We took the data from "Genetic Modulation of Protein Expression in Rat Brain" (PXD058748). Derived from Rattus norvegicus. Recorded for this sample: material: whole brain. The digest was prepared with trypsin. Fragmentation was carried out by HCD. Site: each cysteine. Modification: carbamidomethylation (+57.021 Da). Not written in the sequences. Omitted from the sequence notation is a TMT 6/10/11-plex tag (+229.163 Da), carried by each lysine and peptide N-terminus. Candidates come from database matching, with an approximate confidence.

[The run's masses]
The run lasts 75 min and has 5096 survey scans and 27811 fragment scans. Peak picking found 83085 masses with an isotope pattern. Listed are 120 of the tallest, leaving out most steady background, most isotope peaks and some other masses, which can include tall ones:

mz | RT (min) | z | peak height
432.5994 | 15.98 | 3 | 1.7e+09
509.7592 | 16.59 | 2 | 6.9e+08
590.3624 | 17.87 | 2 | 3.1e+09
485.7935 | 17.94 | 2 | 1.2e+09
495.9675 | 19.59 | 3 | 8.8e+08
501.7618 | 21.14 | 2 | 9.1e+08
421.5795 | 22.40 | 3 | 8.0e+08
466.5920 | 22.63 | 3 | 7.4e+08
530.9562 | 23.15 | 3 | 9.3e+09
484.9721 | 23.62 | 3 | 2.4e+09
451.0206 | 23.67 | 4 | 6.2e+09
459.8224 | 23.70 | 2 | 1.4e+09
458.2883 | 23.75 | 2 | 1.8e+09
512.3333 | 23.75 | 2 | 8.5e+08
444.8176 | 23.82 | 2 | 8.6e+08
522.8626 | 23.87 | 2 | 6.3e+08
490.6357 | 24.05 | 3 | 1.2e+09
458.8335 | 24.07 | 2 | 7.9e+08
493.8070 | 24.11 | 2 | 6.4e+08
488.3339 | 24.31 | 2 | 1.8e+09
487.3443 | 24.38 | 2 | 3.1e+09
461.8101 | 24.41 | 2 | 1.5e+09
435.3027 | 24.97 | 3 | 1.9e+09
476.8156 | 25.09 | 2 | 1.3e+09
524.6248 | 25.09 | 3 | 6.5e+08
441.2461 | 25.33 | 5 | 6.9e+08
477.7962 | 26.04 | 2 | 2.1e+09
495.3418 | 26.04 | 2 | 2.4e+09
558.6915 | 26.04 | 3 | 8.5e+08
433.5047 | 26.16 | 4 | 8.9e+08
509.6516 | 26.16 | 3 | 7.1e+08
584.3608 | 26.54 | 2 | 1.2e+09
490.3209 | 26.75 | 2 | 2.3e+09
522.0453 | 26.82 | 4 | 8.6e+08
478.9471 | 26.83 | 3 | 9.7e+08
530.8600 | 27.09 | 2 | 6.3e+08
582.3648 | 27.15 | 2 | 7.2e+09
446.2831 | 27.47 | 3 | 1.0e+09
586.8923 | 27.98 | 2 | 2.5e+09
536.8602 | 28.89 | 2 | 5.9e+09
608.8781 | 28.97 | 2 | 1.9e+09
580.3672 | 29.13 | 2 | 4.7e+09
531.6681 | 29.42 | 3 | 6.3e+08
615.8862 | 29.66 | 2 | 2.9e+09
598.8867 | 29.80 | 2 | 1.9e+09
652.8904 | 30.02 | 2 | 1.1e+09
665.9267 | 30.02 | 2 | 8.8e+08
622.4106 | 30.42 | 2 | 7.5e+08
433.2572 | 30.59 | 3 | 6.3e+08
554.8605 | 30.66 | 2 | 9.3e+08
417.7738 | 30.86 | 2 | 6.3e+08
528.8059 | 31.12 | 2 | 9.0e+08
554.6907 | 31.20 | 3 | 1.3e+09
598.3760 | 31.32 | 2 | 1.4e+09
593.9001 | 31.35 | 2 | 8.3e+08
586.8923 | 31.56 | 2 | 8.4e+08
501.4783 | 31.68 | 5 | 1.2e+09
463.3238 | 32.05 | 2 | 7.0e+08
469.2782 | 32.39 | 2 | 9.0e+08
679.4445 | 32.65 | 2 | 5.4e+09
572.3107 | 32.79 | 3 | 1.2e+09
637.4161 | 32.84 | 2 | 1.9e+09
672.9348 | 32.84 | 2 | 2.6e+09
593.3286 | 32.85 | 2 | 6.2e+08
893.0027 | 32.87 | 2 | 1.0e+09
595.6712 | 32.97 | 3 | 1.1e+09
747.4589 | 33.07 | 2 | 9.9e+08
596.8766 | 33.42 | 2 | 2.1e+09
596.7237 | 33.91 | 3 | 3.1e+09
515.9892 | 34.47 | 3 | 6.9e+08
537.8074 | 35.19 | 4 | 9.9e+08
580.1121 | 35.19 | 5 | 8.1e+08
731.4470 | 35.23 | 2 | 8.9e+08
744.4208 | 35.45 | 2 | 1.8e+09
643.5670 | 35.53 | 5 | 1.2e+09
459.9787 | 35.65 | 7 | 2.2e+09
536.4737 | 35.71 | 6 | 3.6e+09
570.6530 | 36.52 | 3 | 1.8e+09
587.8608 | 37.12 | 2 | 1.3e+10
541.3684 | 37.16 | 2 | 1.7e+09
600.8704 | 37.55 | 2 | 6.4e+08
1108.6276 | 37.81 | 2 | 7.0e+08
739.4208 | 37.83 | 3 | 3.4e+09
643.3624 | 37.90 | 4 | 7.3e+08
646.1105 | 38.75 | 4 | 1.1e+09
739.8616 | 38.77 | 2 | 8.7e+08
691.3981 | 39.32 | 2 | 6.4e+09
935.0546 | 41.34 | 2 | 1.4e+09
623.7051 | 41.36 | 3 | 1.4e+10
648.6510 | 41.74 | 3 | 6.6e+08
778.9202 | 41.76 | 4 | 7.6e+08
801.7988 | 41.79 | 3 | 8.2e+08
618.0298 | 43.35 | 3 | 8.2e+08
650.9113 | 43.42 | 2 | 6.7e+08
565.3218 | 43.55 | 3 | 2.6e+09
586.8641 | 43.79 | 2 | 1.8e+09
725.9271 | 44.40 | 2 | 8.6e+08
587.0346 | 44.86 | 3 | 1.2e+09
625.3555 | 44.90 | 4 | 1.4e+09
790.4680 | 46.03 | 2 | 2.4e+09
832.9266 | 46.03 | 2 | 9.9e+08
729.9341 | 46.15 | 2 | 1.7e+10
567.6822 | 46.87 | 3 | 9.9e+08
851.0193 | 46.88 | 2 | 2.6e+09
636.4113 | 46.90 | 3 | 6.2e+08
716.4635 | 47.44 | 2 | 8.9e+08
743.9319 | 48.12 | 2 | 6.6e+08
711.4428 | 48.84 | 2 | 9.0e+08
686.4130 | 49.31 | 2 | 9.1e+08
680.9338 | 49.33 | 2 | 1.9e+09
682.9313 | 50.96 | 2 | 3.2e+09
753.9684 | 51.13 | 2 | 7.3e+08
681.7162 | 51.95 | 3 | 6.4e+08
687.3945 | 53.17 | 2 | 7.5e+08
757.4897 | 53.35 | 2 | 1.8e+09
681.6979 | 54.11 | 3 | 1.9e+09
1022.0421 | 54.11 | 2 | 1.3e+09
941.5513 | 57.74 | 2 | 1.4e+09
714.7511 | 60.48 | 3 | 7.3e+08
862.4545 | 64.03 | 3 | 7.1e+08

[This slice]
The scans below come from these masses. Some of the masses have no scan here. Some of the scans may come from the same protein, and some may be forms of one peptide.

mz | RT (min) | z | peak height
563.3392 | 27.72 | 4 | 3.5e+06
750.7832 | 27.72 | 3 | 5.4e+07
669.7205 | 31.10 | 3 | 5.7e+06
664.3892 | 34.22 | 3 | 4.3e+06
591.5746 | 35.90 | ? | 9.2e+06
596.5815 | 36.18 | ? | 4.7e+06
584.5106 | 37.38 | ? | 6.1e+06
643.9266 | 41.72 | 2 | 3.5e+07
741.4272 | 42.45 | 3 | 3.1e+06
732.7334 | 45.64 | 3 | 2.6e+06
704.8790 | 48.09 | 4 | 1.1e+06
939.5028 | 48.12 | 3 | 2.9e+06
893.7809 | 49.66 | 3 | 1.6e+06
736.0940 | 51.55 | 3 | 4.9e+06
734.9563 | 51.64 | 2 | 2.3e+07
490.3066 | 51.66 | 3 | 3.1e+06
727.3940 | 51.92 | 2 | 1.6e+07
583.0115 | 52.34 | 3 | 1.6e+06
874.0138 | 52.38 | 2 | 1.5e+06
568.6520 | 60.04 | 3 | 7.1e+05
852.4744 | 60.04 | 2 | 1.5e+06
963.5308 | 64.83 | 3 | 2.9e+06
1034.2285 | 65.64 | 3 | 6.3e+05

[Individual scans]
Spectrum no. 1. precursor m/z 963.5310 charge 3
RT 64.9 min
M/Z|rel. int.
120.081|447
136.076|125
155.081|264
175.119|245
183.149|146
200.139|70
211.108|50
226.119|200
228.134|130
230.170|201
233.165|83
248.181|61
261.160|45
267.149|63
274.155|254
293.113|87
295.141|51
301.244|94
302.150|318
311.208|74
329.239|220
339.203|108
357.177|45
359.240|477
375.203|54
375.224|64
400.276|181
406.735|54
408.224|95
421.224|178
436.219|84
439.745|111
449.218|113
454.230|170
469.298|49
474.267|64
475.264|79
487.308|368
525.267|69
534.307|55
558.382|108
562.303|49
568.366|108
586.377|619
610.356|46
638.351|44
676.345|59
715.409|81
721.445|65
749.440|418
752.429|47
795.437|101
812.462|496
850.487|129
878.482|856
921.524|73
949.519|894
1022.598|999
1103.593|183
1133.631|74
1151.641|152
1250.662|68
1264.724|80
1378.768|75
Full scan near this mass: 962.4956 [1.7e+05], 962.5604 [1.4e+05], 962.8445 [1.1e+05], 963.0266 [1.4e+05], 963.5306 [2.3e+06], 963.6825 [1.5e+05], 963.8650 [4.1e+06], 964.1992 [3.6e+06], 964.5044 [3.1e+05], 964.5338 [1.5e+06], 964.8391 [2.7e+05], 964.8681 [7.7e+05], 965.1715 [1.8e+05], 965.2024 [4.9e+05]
First choice: VASVYEAPGFFLNLEPIPGALDALR (99%)
From: 5', 3'-nucleotidase, cytosolic (Nt5c, D3ZWR1)
Fragment ions: 120.081 immonium F; 136.076 immonium Y; 155.081 internal-PG; 175.119 y1; 200.139 internal-LN-CO; 226.119 internal-APG; 228.134 internal-LN; 230.170 tag ion; 233.165 internal-FL-CO; 261.160 internal-FL; 293.113 internal-YE; 301.244 a1; 302.150 internal-PGF; 329.239 b1; 339.203 internal-IPGA; 357.177 internal-NLE; 359.240 y3; 375.203 internal-FLN; 400.276 b2; 406.735 y8++; 449.218 internal-PGFF; 454.230 internal-NLEP; 469.298 b3-H2O; 474.267 y4; 487.308 b3; 525.267 internal-PGALDA; 558.382 a4; 562.303 internal-PGFFL; 568.366 b4-H2O; 586.377 b4; 676.345 internal-PGFFLN; 715.409 y7; 721.445 a5; 749.440 b5; 795.437 y8-NH3; 812.462 y8; 850.487 a6; 878.482 b6; 921.524 a7; 949.519 b7; 1022.598 y10; 1103.593 b9; 1133.631 y11-H2O; 1151.641 y11; 1250.662 b10; 1264.724 y12; 1378.768 y13

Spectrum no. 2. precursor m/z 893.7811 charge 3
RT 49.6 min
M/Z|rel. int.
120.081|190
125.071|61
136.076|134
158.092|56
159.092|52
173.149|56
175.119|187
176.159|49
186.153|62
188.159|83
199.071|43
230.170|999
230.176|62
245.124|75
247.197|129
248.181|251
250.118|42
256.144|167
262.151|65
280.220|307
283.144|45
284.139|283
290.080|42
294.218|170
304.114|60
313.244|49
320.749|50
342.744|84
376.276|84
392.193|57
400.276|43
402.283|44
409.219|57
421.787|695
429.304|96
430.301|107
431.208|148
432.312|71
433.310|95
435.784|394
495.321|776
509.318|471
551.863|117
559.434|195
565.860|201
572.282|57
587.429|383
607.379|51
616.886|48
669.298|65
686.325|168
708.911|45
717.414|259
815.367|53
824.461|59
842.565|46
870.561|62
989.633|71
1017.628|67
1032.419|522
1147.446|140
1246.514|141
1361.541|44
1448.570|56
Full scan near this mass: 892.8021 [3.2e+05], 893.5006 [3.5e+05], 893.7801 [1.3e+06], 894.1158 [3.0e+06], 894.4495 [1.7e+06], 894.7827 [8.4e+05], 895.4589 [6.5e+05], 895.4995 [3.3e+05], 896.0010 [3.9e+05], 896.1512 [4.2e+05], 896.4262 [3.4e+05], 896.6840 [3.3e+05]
First choice: KPWFLTSDVDGCENYFSR (99%)
From: NAD-capped RNA hydrolase NUDT12 (Nudt12, A6JR91)
Fragment ions: 120.081 immonium F; 136.076 immonium Y; 158.092 y1-NH3; 159.092 immonium W; 175.119 y1; 230.170 tag ion; 245.124 y2-NH3; 256.144 internal-PW-CO; 262.151 y2; 284.139 internal-PW; 290.080 internal-CE; 294.218 b1++; 304.114 internal-TSD; 342.744 b2++; 392.193 y3-NH3; 409.219 y3; 431.208 internal-PWF; 435.784 b3++; 509.318 b4++; 559.434 a1; 565.860 b5++; 572.282 y4; 587.429 b1; 607.379 b6-H2O++; 669.298 y5-NH3; 686.325 y5; 717.414 b8++; 815.367 y6; 824.461 b10++; 842.565 a3; 870.561 b3; 989.633 a4; 1017.628 b4; 1032.419 y8; 1147.446 y9; 1246.514 y10; 1361.541 y11; 1448.570 y12

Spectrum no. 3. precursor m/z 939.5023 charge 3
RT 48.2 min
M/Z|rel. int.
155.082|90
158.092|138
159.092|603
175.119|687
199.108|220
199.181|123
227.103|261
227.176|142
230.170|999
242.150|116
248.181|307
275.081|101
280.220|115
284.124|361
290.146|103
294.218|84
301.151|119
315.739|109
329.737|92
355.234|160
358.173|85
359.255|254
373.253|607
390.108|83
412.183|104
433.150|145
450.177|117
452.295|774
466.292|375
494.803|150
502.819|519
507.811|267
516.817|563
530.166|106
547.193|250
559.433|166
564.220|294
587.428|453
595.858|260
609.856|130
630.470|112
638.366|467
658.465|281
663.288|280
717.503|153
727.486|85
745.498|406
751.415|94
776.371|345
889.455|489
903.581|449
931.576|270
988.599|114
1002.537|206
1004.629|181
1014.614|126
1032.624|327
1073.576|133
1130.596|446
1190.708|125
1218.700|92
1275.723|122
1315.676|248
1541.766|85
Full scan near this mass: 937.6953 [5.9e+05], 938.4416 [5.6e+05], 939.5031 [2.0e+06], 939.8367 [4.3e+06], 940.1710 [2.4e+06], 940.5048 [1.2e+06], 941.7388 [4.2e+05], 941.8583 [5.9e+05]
First choice: KASWTWGPEGQGAILLVNCDR (99%)
From: Protein-arginine deiminase type-2 (Padi2, P20717)
Fragment ions: 155.082 internal-GP; 158.092 y1-NH3; 159.092 immonium W; 175.119 y1; 199.108 internal-PE-CO; 199.181 internal-IL-CO; 227.103 internal-PE; 227.176 internal-IL; 230.170 tag ion; 242.150 internal-GAI; 275.081 internal-NC; 284.124 internal-GPE; 290.146 y2; 294.218 b1++; 329.737 b2++; 355.234 internal-GAIL; 373.253 b3++; 390.108 internal-NCD; 412.183 internal-PEGQ; 433.150 y3-NH3; 450.177 y3; 466.292 b4++; 507.811 b5-H2O++; 516.817 b5++; 547.193 y4-NH3; 559.433 a1; 564.220 y4; 587.428 b1; 609.856 b6++; 630.470 a2; 638.366 b7++; 658.465 b2; 663.288 y5; 717.503 a3; 727.486 b3-H2O; 745.498 b3; 751.415 b9++; 776.371 y6; 889.455 y7; 903.581 a4; 931.576 b4; 1002.537 y8; 1004.629 a5; 1014.614 b5-H2O; 1032.624 b5; 1073.576 y9; 1130.596 y10; 1190.708 a6; 1218.700 b6; 1275.723 b7; 1315.676 y12; 1541.766 y14

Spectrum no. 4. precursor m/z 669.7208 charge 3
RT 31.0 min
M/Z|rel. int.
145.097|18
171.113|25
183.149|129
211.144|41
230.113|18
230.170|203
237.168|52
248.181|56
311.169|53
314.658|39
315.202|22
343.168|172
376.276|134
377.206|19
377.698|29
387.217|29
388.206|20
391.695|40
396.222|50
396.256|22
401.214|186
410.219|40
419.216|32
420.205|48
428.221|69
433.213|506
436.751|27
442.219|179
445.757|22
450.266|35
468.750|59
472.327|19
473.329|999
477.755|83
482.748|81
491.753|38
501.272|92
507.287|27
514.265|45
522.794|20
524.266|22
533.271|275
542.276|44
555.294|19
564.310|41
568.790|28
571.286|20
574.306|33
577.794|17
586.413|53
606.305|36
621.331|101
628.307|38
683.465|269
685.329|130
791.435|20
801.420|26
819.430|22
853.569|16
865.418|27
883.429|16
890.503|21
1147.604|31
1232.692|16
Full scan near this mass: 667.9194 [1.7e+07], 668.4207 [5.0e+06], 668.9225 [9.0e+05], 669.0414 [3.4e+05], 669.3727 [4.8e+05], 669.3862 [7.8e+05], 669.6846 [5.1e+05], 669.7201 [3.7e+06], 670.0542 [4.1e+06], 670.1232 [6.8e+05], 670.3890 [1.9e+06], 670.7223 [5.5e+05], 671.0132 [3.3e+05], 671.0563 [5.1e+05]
First choice: M(+15.99)HGGGPTVTAGLPLPK (99%)
From: C-1-tetrahydrofolate synthase, cytoplasmic (Mthfd1, P27653)
Fragment ions: 171.113 internal-GL; 183.149 internal-LP-CO; 211.144 internal-LP; 230.113 internal-TAG; 230.170 tag ion; 237.168 y2++; 314.658 b4++; 343.168 b5++; 376.276 y1; 377.206 b1; 391.695 b6++; 433.213 b7-H2O++; 442.219 b7++; 450.266 b2-CH4SO; 473.329 y2; 482.748 b8-H2O++; 491.753 b8++; 507.287 b3-CH4SO; 514.265 b2; 533.271 b9-H2O++; 542.276 b9++; 564.310 b4-CH4SO; 568.790 b10-H2O++; 571.286 b3; 577.794 b10++; 586.413 y3; 606.305 b11++; 621.331 b5-CH4SO; 628.307 b4; 683.465 y4; 685.329 b5; 819.430 b7-CH4SO; 853.569 y6; 865.418 b7-H2O; 883.429 b7; 1147.604 b11-CH4SO

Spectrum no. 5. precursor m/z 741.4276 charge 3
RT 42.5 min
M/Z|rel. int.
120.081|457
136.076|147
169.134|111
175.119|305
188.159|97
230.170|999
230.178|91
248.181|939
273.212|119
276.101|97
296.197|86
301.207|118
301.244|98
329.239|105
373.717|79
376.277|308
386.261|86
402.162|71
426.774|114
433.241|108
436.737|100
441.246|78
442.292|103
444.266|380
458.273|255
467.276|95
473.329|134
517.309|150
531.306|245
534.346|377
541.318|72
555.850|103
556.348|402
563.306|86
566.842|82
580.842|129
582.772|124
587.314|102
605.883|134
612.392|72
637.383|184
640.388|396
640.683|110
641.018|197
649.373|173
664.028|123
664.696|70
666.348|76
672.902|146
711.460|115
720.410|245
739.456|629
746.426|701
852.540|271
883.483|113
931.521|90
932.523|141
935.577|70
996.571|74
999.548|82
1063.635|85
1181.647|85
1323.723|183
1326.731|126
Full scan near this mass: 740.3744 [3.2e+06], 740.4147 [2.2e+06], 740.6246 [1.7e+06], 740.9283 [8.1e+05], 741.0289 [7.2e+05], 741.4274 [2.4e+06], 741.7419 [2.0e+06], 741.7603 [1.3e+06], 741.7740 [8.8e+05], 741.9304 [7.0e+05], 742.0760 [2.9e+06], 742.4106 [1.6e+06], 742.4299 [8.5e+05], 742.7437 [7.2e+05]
First choice: VDPVVIM(+15.99)QVIHPDGTK (99%)
From: NAD-capped RNA hydrolase NUDT12 (Nudt12, A6JR91)
Fragment ions: 230.170 tag ion; 296.197 internal-PVV; 301.244 a1; 329.239 b1; 373.717 y5++; 376.277 y1; 433.241 y6-H2O++; 444.266 b2; 534.346 y3; 541.318 b3; 612.392 a4; 640.388 b4; 649.373 y4; 711.460 a5; 739.456 b5; 746.426 y5; 852.540 b6; 883.483 y6; 935.577 b7-CH4SO; 996.571 y7; 1063.635 b8-CH4SO

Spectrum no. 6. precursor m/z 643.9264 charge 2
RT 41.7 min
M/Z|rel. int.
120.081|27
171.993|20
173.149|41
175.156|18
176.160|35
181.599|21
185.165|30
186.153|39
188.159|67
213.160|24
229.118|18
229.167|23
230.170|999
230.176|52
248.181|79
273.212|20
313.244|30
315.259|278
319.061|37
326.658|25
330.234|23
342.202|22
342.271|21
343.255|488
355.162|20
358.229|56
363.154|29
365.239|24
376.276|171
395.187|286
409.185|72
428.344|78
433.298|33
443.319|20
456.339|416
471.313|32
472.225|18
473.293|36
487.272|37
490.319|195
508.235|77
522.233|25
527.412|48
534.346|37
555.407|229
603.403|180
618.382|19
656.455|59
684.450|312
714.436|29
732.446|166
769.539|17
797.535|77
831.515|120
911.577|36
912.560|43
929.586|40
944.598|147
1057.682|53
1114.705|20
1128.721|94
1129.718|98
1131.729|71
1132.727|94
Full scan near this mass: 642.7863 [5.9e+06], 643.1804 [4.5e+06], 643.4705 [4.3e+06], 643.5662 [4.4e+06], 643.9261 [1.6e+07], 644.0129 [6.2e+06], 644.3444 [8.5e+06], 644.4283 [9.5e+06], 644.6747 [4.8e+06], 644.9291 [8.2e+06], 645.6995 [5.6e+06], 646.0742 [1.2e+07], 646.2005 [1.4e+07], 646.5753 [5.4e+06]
First choice: LLVELNK (99%)
From: Phosphatidylinositol 3,4,5-trisphosphate-dependent Rac exchanger 1 protein (Prex1, A0A8I6GLR6)
Fragment ions: 185.165 internal-LV-CO; 213.160 internal-LV; 229.118 internal-VE; 230.170 tag ion; 315.259 a1; 342.202 internal-LVE; 343.255 b1; 376.276 y1; 428.344 a2; 456.339 b2; 473.293 y2-NH3; 490.319 y2; 527.412 a3; 555.407 b3; 603.403 y3; 656.455 a4; 684.450 b4; 714.436 y4-H2O; 732.446 y4; 769.539 a5; 797.535 b5; 831.515 y5; 911.577 b6; 944.598 y6

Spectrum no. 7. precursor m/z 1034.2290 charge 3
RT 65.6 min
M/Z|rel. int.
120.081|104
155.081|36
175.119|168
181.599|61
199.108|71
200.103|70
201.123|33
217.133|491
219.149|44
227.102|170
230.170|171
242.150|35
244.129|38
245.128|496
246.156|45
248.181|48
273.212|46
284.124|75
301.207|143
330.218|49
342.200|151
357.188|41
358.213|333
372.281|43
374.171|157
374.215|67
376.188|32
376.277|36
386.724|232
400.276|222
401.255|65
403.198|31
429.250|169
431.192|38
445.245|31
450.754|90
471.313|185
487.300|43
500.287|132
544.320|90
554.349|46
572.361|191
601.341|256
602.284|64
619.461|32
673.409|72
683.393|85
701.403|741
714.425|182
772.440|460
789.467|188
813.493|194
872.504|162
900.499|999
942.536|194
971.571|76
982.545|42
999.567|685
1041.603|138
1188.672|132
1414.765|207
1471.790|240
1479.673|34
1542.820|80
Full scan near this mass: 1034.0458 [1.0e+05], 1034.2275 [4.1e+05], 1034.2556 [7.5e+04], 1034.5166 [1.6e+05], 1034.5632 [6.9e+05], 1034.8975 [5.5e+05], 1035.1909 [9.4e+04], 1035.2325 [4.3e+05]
First choice: AVATEAQVPFLAMAGPEFVEVIGGLGAAR (99%)
From: Mitochondrial inner membrane m-AAA protease component paraplegin (Spg7, Q7TT47)
Fragment ions: 120.081 immonium F; 155.081 internal-GP; 175.119 y1; 199.108 internal-PE-CO; 200.103 internal-AQ; 217.133 internal-PF-CO; 227.102 internal-PE; 230.170 tag ion; 242.150 internal-LGA; 245.128 internal-PF; 246.156 y2; 273.212 a1; 284.124 internal-GPE; 301.207 b1; 342.200 internal-EVI; 357.188 y4-NH3; 358.213 internal-PFL; 372.281 a2; 374.171 internal-PEF; 374.215 y4; 376.188 internal-EFV; 400.276 b2; 429.250 internal-PFLA; 431.192 internal-GPEF; 471.313 b3; 487.300 y5; 544.320 y6; 554.349 b4-H2O; 572.361 b4; 601.341 y7; 602.284 internal-PEFVE; 673.409 a5; 683.393 b5-H2O; 701.403 b5; 714.425 y8; 772.440 b6; 813.493 y9; 872.504 a7; 900.499 b7; 942.536 y10; 971.571 a8; 982.545 b8-NH3; 999.567 b8; 1041.603 y11; 1188.672 y12; 1414.765 y14; 1471.790 y15; 1542.820 y16

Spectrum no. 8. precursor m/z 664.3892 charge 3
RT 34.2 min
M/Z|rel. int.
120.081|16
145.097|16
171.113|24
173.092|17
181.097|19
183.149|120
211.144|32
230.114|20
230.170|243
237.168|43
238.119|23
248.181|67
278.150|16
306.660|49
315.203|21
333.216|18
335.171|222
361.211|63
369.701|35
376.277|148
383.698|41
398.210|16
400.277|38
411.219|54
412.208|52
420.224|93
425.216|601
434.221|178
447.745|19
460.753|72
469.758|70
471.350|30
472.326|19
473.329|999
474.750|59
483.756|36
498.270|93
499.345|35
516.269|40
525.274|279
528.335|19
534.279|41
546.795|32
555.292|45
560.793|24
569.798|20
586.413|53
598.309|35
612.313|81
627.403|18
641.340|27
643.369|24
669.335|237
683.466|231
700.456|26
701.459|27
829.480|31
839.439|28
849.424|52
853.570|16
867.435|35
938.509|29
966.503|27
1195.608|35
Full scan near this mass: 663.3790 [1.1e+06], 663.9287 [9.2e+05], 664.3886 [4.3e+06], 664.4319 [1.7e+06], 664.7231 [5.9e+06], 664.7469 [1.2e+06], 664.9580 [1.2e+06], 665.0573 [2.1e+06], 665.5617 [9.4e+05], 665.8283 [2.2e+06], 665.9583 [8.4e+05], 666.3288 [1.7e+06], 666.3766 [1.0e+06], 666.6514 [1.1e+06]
Compared with scan 4, this peptide measures about 15.99 Da lighter. Shared peaks include scan 4's y1, y2, y2++, y3, y4 and y6. Shifted by that mass, divided by the ion's charge: that scan's b1 to 361.211, b2 to 498.270, b3 to 555.292, b4 to 612.313, b4++ to 306.660.
First choice: MHGGGPTVTAGLPLPK (99%)
From: C-1-tetrahydrofolate synthase, cytoplasmic (Mthfd1, P27653)
Fragment ions: 145.097 internal-TA-CO; 171.113 internal-GL; 173.092 internal-TA; 183.149 internal-LP-CO; 211.144 internal-LP; 230.114 internal-TAG; 230.170 tag ion; 237.168 y2++; 278.150 b3++; 306.660 b4++; 333.216 a1; 335.171 b5++; 361.211 b1; 376.277 y1; 383.698 b6++; 425.216 b7-H2O++; 434.221 b7++; 473.329 y2; 474.750 b8-H2O++; 483.756 b8++; 498.270 b2; 525.274 b9-H2O++; 534.279 b9++; 555.292 b3; 560.793 b10-H2O++; 569.798 b10++; 586.413 y3; 598.309 b11++; 612.313 b4; 641.340 a5; 669.335 b5; 683.466 y4; 839.439 a7; 849.424 b7-H2O; 853.570 y6; 867.435 b7; 938.509 a8; 966.503 b8; 1195.608 b11

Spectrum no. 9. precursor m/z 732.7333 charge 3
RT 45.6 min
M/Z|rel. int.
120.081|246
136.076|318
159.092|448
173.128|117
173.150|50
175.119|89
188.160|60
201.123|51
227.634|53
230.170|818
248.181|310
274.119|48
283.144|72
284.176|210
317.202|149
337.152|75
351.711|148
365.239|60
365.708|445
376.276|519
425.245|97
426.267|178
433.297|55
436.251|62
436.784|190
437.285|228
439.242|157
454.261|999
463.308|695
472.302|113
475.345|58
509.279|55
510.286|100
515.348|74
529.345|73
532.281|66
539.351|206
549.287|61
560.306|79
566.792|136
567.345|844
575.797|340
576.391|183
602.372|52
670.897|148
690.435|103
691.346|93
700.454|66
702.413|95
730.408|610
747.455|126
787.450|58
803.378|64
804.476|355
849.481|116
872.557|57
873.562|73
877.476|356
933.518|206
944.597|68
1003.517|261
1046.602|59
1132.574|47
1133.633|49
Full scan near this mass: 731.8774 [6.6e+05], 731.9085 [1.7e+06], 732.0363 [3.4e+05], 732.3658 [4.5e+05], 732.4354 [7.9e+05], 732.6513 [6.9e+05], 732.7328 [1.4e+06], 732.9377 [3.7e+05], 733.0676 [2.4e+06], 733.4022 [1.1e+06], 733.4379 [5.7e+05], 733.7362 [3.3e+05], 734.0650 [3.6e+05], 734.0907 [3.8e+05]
First choice: SHIYFWSLEGGNLSK (99%)
From: EMAP like 2 (Eml2, A0A8L2QPN8)
Fragment ions: 120.081 immonium F; 136.076 immonium Y; 159.092 immonium W; 173.128 internal-SL-CO; 201.123 internal-SL; 227.634 b2++; 230.170 tag ion; 274.119 internal-WS; 284.176 b3++; 317.202 b1; 365.708 b4++; 376.276 y1; 426.267 a2; 436.251 b2-H2O; 439.242 b5++; 454.261 b2; 463.308 y2; 532.281 b6++; 539.351 a3; 566.792 b7-H2O++; 567.345 b3; 575.797 b7++; 576.391 y3; 690.435 y4; 702.413 a4; 730.408 b4; 747.455 y5; 787.450 y6-NH3; 804.476 y6; 849.481 a5; 877.476 b5; 933.518 y7; 1046.602 y8; 1132.574 b7-H2O; 1133.633 y9

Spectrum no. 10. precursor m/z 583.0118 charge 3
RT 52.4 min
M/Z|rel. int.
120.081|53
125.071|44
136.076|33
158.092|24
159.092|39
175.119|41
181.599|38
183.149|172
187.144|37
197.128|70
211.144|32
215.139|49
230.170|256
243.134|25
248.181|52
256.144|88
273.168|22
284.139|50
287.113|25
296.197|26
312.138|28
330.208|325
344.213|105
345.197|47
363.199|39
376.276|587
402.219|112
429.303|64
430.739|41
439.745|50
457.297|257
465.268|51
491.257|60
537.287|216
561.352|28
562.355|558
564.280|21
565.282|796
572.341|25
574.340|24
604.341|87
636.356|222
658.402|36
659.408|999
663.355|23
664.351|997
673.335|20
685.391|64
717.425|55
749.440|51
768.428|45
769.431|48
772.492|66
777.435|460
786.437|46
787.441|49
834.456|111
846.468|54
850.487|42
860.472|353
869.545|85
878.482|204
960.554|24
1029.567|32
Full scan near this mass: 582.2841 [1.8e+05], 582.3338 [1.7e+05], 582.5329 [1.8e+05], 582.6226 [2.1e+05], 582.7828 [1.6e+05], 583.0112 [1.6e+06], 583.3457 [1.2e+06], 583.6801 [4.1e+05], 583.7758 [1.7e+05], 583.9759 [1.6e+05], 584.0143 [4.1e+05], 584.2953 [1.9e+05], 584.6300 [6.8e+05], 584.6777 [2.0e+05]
First choice: DGYVLTPLPWK (99%)
From: Family with sequence similarity 171, member B (Fam171b, D3ZTG3)
Fragment ions: 136.076 immonium Y; 159.092 immonium W; 183.149 internal-PL-CO; 187.144 internal-LT-CO; 197.128 internal-LT-H2O; 211.144 internal-PL; 215.139 internal-LT; 230.170 tag ion; 256.144 internal-PW-CO; 273.168 y2-NH3++; 284.139 internal-PW; 330.208 y3++; 345.197 b1; 376.276 y1; 402.219 b2; 537.287 a3; 562.355 y2; 565.282 b3; 636.356 a4; 659.408 y3; 664.351 b4; 749.440 a5; 772.492 y4; 777.435 b5; 850.487 a6; 860.472 b6-H2O; 869.545 y5; 878.482 b6

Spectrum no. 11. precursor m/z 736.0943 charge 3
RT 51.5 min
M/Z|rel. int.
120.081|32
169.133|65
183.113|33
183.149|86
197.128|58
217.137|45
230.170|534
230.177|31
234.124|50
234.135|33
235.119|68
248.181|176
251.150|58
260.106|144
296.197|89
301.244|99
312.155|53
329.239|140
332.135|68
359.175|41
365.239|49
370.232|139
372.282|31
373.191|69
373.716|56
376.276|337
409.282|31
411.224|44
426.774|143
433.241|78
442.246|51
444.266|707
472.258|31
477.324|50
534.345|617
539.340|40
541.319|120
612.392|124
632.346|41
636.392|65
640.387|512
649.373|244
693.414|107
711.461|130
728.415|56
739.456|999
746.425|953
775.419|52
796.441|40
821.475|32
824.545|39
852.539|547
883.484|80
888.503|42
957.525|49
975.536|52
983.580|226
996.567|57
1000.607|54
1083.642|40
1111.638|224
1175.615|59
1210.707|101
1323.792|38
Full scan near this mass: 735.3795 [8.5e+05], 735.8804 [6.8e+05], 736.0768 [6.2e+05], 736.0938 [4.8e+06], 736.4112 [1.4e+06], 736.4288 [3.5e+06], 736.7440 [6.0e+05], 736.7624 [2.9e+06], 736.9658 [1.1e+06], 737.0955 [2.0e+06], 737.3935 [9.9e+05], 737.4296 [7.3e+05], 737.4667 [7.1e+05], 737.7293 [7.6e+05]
Compared with scan 5, the neutral mass is about 16.00 Da lighter. Recurring here: scan 5's b6, y1, y3, y4, y5, y5++, y6 and y7.
First choice: VDPVVIMQVIHPDGTK (99%)
From: NAD-capped RNA hydrolase NUDT12 (Nudt12, A6JR91)
Fragment ions: 169.133 internal-PV-CO; 197.128 internal-PV; 230.170 tag ion; 235.119 internal-HP; 251.150 internal-IH; 260.106 internal-MQ; 296.197 internal-PVV; 301.244 a1; 312.155 internal-DPV; 329.239 b1; 359.175 internal-MQV; 373.191 internal-IMQ; 373.716 y5++; 376.276 y1; 409.282 internal-PVVI; 411.224 internal-DPVV; 433.241 y6-H2O++; 442.246 y6++; 444.266 b2; 472.258 internal-VIMQ; 477.324 y2; 534.345 y3; 541.319 b3; 612.392 a4; 632.346 y4-NH3; 640.387 b4; 649.373 y4; 711.461 a5; 728.415 y5-H2O; 739.456 b5; 746.425 y5; 824.545 a6; 852.539 b6; 883.484 y6; 983.580 b7; 996.567 y7; 1083.642 a8; 1111.638 b8; 1210.707 b9; 1323.792 b10

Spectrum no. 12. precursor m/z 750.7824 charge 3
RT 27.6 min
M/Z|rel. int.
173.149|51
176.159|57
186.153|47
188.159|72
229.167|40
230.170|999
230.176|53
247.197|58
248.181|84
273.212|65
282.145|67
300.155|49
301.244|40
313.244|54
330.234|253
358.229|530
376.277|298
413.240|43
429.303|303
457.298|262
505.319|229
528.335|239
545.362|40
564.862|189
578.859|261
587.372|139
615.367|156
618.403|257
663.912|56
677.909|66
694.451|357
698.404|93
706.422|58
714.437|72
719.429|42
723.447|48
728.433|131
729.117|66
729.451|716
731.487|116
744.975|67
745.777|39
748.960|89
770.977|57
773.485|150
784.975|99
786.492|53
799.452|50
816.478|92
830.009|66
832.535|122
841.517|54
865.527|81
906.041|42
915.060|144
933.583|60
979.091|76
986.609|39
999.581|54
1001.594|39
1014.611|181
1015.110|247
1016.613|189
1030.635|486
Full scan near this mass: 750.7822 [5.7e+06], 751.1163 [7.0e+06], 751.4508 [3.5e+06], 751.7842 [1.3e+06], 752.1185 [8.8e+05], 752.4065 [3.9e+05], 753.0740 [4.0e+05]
First choice: QVASM(+15.99)TKPTTIIEK (99%)
From: Fatty acid-binding protein, heart (Fabp3, P07483)
Fragment ions: 230.170 tag ion; 282.145 internal-PTT-H2O; 300.155 internal-PTT; 330.234 a1; 358.229 b1; 376.277 y1; 413.240 internal-PTTI; 429.303 a2; 457.298 b2; 505.319 y2; 528.335 b3; 587.372 a4; 615.367 b4; 618.403 y3; 694.451 y8++; 698.404 b5-CH4SO; 729.451 precursor-CH4SO+++; 731.487 y4; 744.975 y9++; 799.452 b6-CH4SO; 832.535 y5; 933.583 y6; 1030.635 y7

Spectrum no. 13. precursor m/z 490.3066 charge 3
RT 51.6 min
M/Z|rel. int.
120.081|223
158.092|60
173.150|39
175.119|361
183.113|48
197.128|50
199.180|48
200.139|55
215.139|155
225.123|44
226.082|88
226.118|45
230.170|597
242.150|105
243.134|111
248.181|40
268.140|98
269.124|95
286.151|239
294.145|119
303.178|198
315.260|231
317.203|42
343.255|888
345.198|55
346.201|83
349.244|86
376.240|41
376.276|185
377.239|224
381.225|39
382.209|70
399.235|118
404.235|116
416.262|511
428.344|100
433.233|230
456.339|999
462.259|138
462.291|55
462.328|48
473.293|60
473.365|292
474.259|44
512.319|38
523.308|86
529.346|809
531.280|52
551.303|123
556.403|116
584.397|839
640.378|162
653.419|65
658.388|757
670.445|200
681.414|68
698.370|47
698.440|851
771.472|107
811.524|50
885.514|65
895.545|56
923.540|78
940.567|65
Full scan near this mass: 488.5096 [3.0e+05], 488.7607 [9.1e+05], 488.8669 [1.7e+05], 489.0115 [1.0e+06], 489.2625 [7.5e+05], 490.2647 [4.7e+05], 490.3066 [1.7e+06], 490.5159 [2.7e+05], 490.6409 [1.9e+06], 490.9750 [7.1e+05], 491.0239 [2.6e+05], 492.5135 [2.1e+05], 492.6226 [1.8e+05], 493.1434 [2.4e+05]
First choice: LLQNLEILQR (99%)
From: Oxysterol-binding protein (Osbpl6, D4A0F3)
Fragment ions: 158.092 y1-NH3; 175.119 y1; 215.139 internal-LE-CO; 225.123 internal-LE-H2O; 230.170 tag ion; 242.150 internal-LQ; 243.134 internal-LE; 286.151 y2-NH3; 303.178 y2; 315.260 a1; 343.255 b1; 399.235 y3-NH3; 416.262 y3; 428.344 a2; 456.339 b2; 512.319 y4-NH3; 529.346 y4; 556.403 a3; 584.397 b3; 640.378 y5-H2O; 658.388 y5; 670.445 a4; 681.414 b4-NH3; 698.440 b4; 771.472 y6; 811.524 b5; 885.514 y7; 923.540 b6-NH3; 940.567 b6

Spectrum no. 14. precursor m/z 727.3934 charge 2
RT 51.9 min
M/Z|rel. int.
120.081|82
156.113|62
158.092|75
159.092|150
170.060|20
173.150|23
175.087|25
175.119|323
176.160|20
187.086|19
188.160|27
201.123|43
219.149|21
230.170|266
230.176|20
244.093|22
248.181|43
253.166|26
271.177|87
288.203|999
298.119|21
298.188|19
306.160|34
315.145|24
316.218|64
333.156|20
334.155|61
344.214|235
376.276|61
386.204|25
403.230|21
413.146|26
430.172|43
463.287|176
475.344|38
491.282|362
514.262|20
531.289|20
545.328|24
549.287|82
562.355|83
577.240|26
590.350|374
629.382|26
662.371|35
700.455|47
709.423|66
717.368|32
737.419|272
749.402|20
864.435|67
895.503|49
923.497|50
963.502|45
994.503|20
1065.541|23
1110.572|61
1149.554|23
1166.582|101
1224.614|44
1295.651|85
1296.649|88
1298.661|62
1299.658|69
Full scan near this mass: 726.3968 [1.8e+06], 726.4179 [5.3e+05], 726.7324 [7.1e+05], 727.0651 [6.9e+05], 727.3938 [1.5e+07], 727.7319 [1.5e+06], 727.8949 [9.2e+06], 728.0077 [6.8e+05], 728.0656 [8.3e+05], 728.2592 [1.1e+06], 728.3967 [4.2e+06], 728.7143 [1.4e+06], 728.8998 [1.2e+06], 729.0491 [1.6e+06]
First choice: NFVFWQDIR (99%)
From: Oxysterol-binding protein (Osbpl6, D4A0F3)
Fragment ions: 120.081 immonium F; 158.092 y1-NH3; 159.092 immonium W; 175.119 y1; 230.170 tag ion; 244.093 internal-QD; 271.177 y2-NH3; 288.203 y2; 306.160 internal-FW-CO; 315.145 internal-WQ; 316.218 a1; 334.155 internal-FW; 344.214 b1; 386.204 y3-NH3; 403.230 y3; 430.172 internal-WQD; 463.287 a2; 491.282 b2; 514.262 y4-NH3; 531.289 y4; 562.355 a3; 577.240 internal-FWQD; 590.350 b3; 709.423 a4; 717.368 y5; 737.419 b4; 864.435 y6; 895.503 a5; 923.497 b5; 963.502 y7; 1110.572 y8; 1149.554 b7-NH3; 1166.582 b7

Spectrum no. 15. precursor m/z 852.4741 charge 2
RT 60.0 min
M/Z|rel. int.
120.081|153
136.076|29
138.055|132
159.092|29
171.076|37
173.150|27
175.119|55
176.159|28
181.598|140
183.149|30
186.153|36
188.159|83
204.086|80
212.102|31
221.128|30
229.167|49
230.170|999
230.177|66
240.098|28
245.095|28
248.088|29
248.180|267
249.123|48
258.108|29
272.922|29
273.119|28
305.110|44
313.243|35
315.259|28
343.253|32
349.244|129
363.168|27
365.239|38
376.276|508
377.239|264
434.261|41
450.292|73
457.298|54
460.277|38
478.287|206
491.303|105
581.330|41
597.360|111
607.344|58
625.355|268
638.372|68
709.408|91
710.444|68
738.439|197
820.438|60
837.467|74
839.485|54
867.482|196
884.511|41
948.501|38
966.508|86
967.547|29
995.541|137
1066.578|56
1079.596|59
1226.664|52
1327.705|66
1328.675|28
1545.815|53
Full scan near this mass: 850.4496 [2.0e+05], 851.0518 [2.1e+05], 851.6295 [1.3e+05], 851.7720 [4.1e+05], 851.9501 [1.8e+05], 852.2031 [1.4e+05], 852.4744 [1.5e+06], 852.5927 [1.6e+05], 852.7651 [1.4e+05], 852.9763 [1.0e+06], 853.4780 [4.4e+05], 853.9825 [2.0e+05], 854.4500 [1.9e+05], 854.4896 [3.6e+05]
First choice: FTFLEQAFDK (99%)
From: Potassium channel tetramerisation domain containing 12b (Kctd12b, A0A8I6A7D3)
Fragment ions: 120.081 immonium F; 221.128 internal-TF-CO; 230.170 tag ion; 240.098 internal-EQ-H2O; 249.123 internal-TF; 258.108 internal-EQ; 349.244 a1; 376.276 y1; 377.239 b1; 450.292 a2; 460.277 b2-H2O; 478.287 b2; 491.303 y2; 597.360 a3; 607.344 b3-H2O; 625.355 b3; 638.372 y3; 709.408 y4; 710.444 a4; 738.439 b4; 820.438 y5-NH3; 837.467 y5; 839.485 a5; 867.482 b5; 948.501 y6-H2O; 966.508 y6; 967.547 a6; 995.541 b6; 1066.578 b7; 1079.596 y7; 1226.664 y8; 1327.705 y9; 1328.675 b9

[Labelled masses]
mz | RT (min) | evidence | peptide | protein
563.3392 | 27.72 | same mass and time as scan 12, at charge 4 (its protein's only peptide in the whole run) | QVASM(+15.99)TKPTTIIEK | Fabp3 (rests on one peptide)
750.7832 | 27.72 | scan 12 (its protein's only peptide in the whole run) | QVASM(+15.99)TKPTTIIEK | Fabp3 (rests on one peptide)
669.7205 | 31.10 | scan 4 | M(+15.99)HGGGPTVTAGLPLPK | Mthfd1
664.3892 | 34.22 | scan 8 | MHGGGPTVTAGLPLPK | Mthfd1
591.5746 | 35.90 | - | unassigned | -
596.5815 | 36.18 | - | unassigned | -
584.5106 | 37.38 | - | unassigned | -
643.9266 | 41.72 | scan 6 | LLVELNK | Prex1
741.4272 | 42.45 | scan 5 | VDPVVIM(+15.99)QVIHPDGTK | Nudt12
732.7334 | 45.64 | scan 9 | SHIYFWSLEGGNLSK | Eml2
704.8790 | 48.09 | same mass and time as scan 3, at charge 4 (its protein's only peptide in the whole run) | KASWTWGPEGQGAILLVNCDR | Padi2 (rests on one peptide)
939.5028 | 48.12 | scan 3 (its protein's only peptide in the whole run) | KASWTWGPEGQGAILLVNCDR | Padi2 (rests on one peptide)
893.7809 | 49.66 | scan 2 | KPWFLTSDVDGCENYFSR | Nudt12
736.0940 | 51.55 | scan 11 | VDPVVIMQVIHPDGTK | Nudt12
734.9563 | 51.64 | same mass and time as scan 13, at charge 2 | LLQNLEILQR | Osbpl6
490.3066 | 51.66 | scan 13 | LLQNLEILQR | Osbpl6
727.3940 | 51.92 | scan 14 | NFVFWQDIR | Osbpl6
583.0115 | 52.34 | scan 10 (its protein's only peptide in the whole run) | DGYVLTPLPWK | Fam171b (rests on one peptide)
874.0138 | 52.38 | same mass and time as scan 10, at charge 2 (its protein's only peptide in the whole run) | DGYVLTPLPWK | Fam171b (rests on one peptide)
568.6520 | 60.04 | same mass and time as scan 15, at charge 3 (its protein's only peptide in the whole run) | FTFLEQAFDK | Kctd12b (rests on one peptide)
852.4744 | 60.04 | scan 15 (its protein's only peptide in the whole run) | FTFLEQAFDK | Kctd12b (rests on one peptide)
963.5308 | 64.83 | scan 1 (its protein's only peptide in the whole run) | VASVYEAPGFFLNLEPIPGALDALR | Nt5c (rests on one peptide)
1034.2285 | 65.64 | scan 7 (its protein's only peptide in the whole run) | AVATEAQVPFLAMAGPEFVEVIGGLGAAR | Spg7 (rests on one peptide)

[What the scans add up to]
- Scans 2, 5 and 11: 2 peptides of NAD-capped RNA hydrolase NUDT12 (Nudt12, A6JR91). These scans cover residues 106-123 and 321-336 of its 462 residues.
- Scans 13 and 14: 2 peptides of Oxysterol-binding protein (Osbpl6, D4A0F3). These scans cover residues 278-287 and 720-728 of its 967 residues.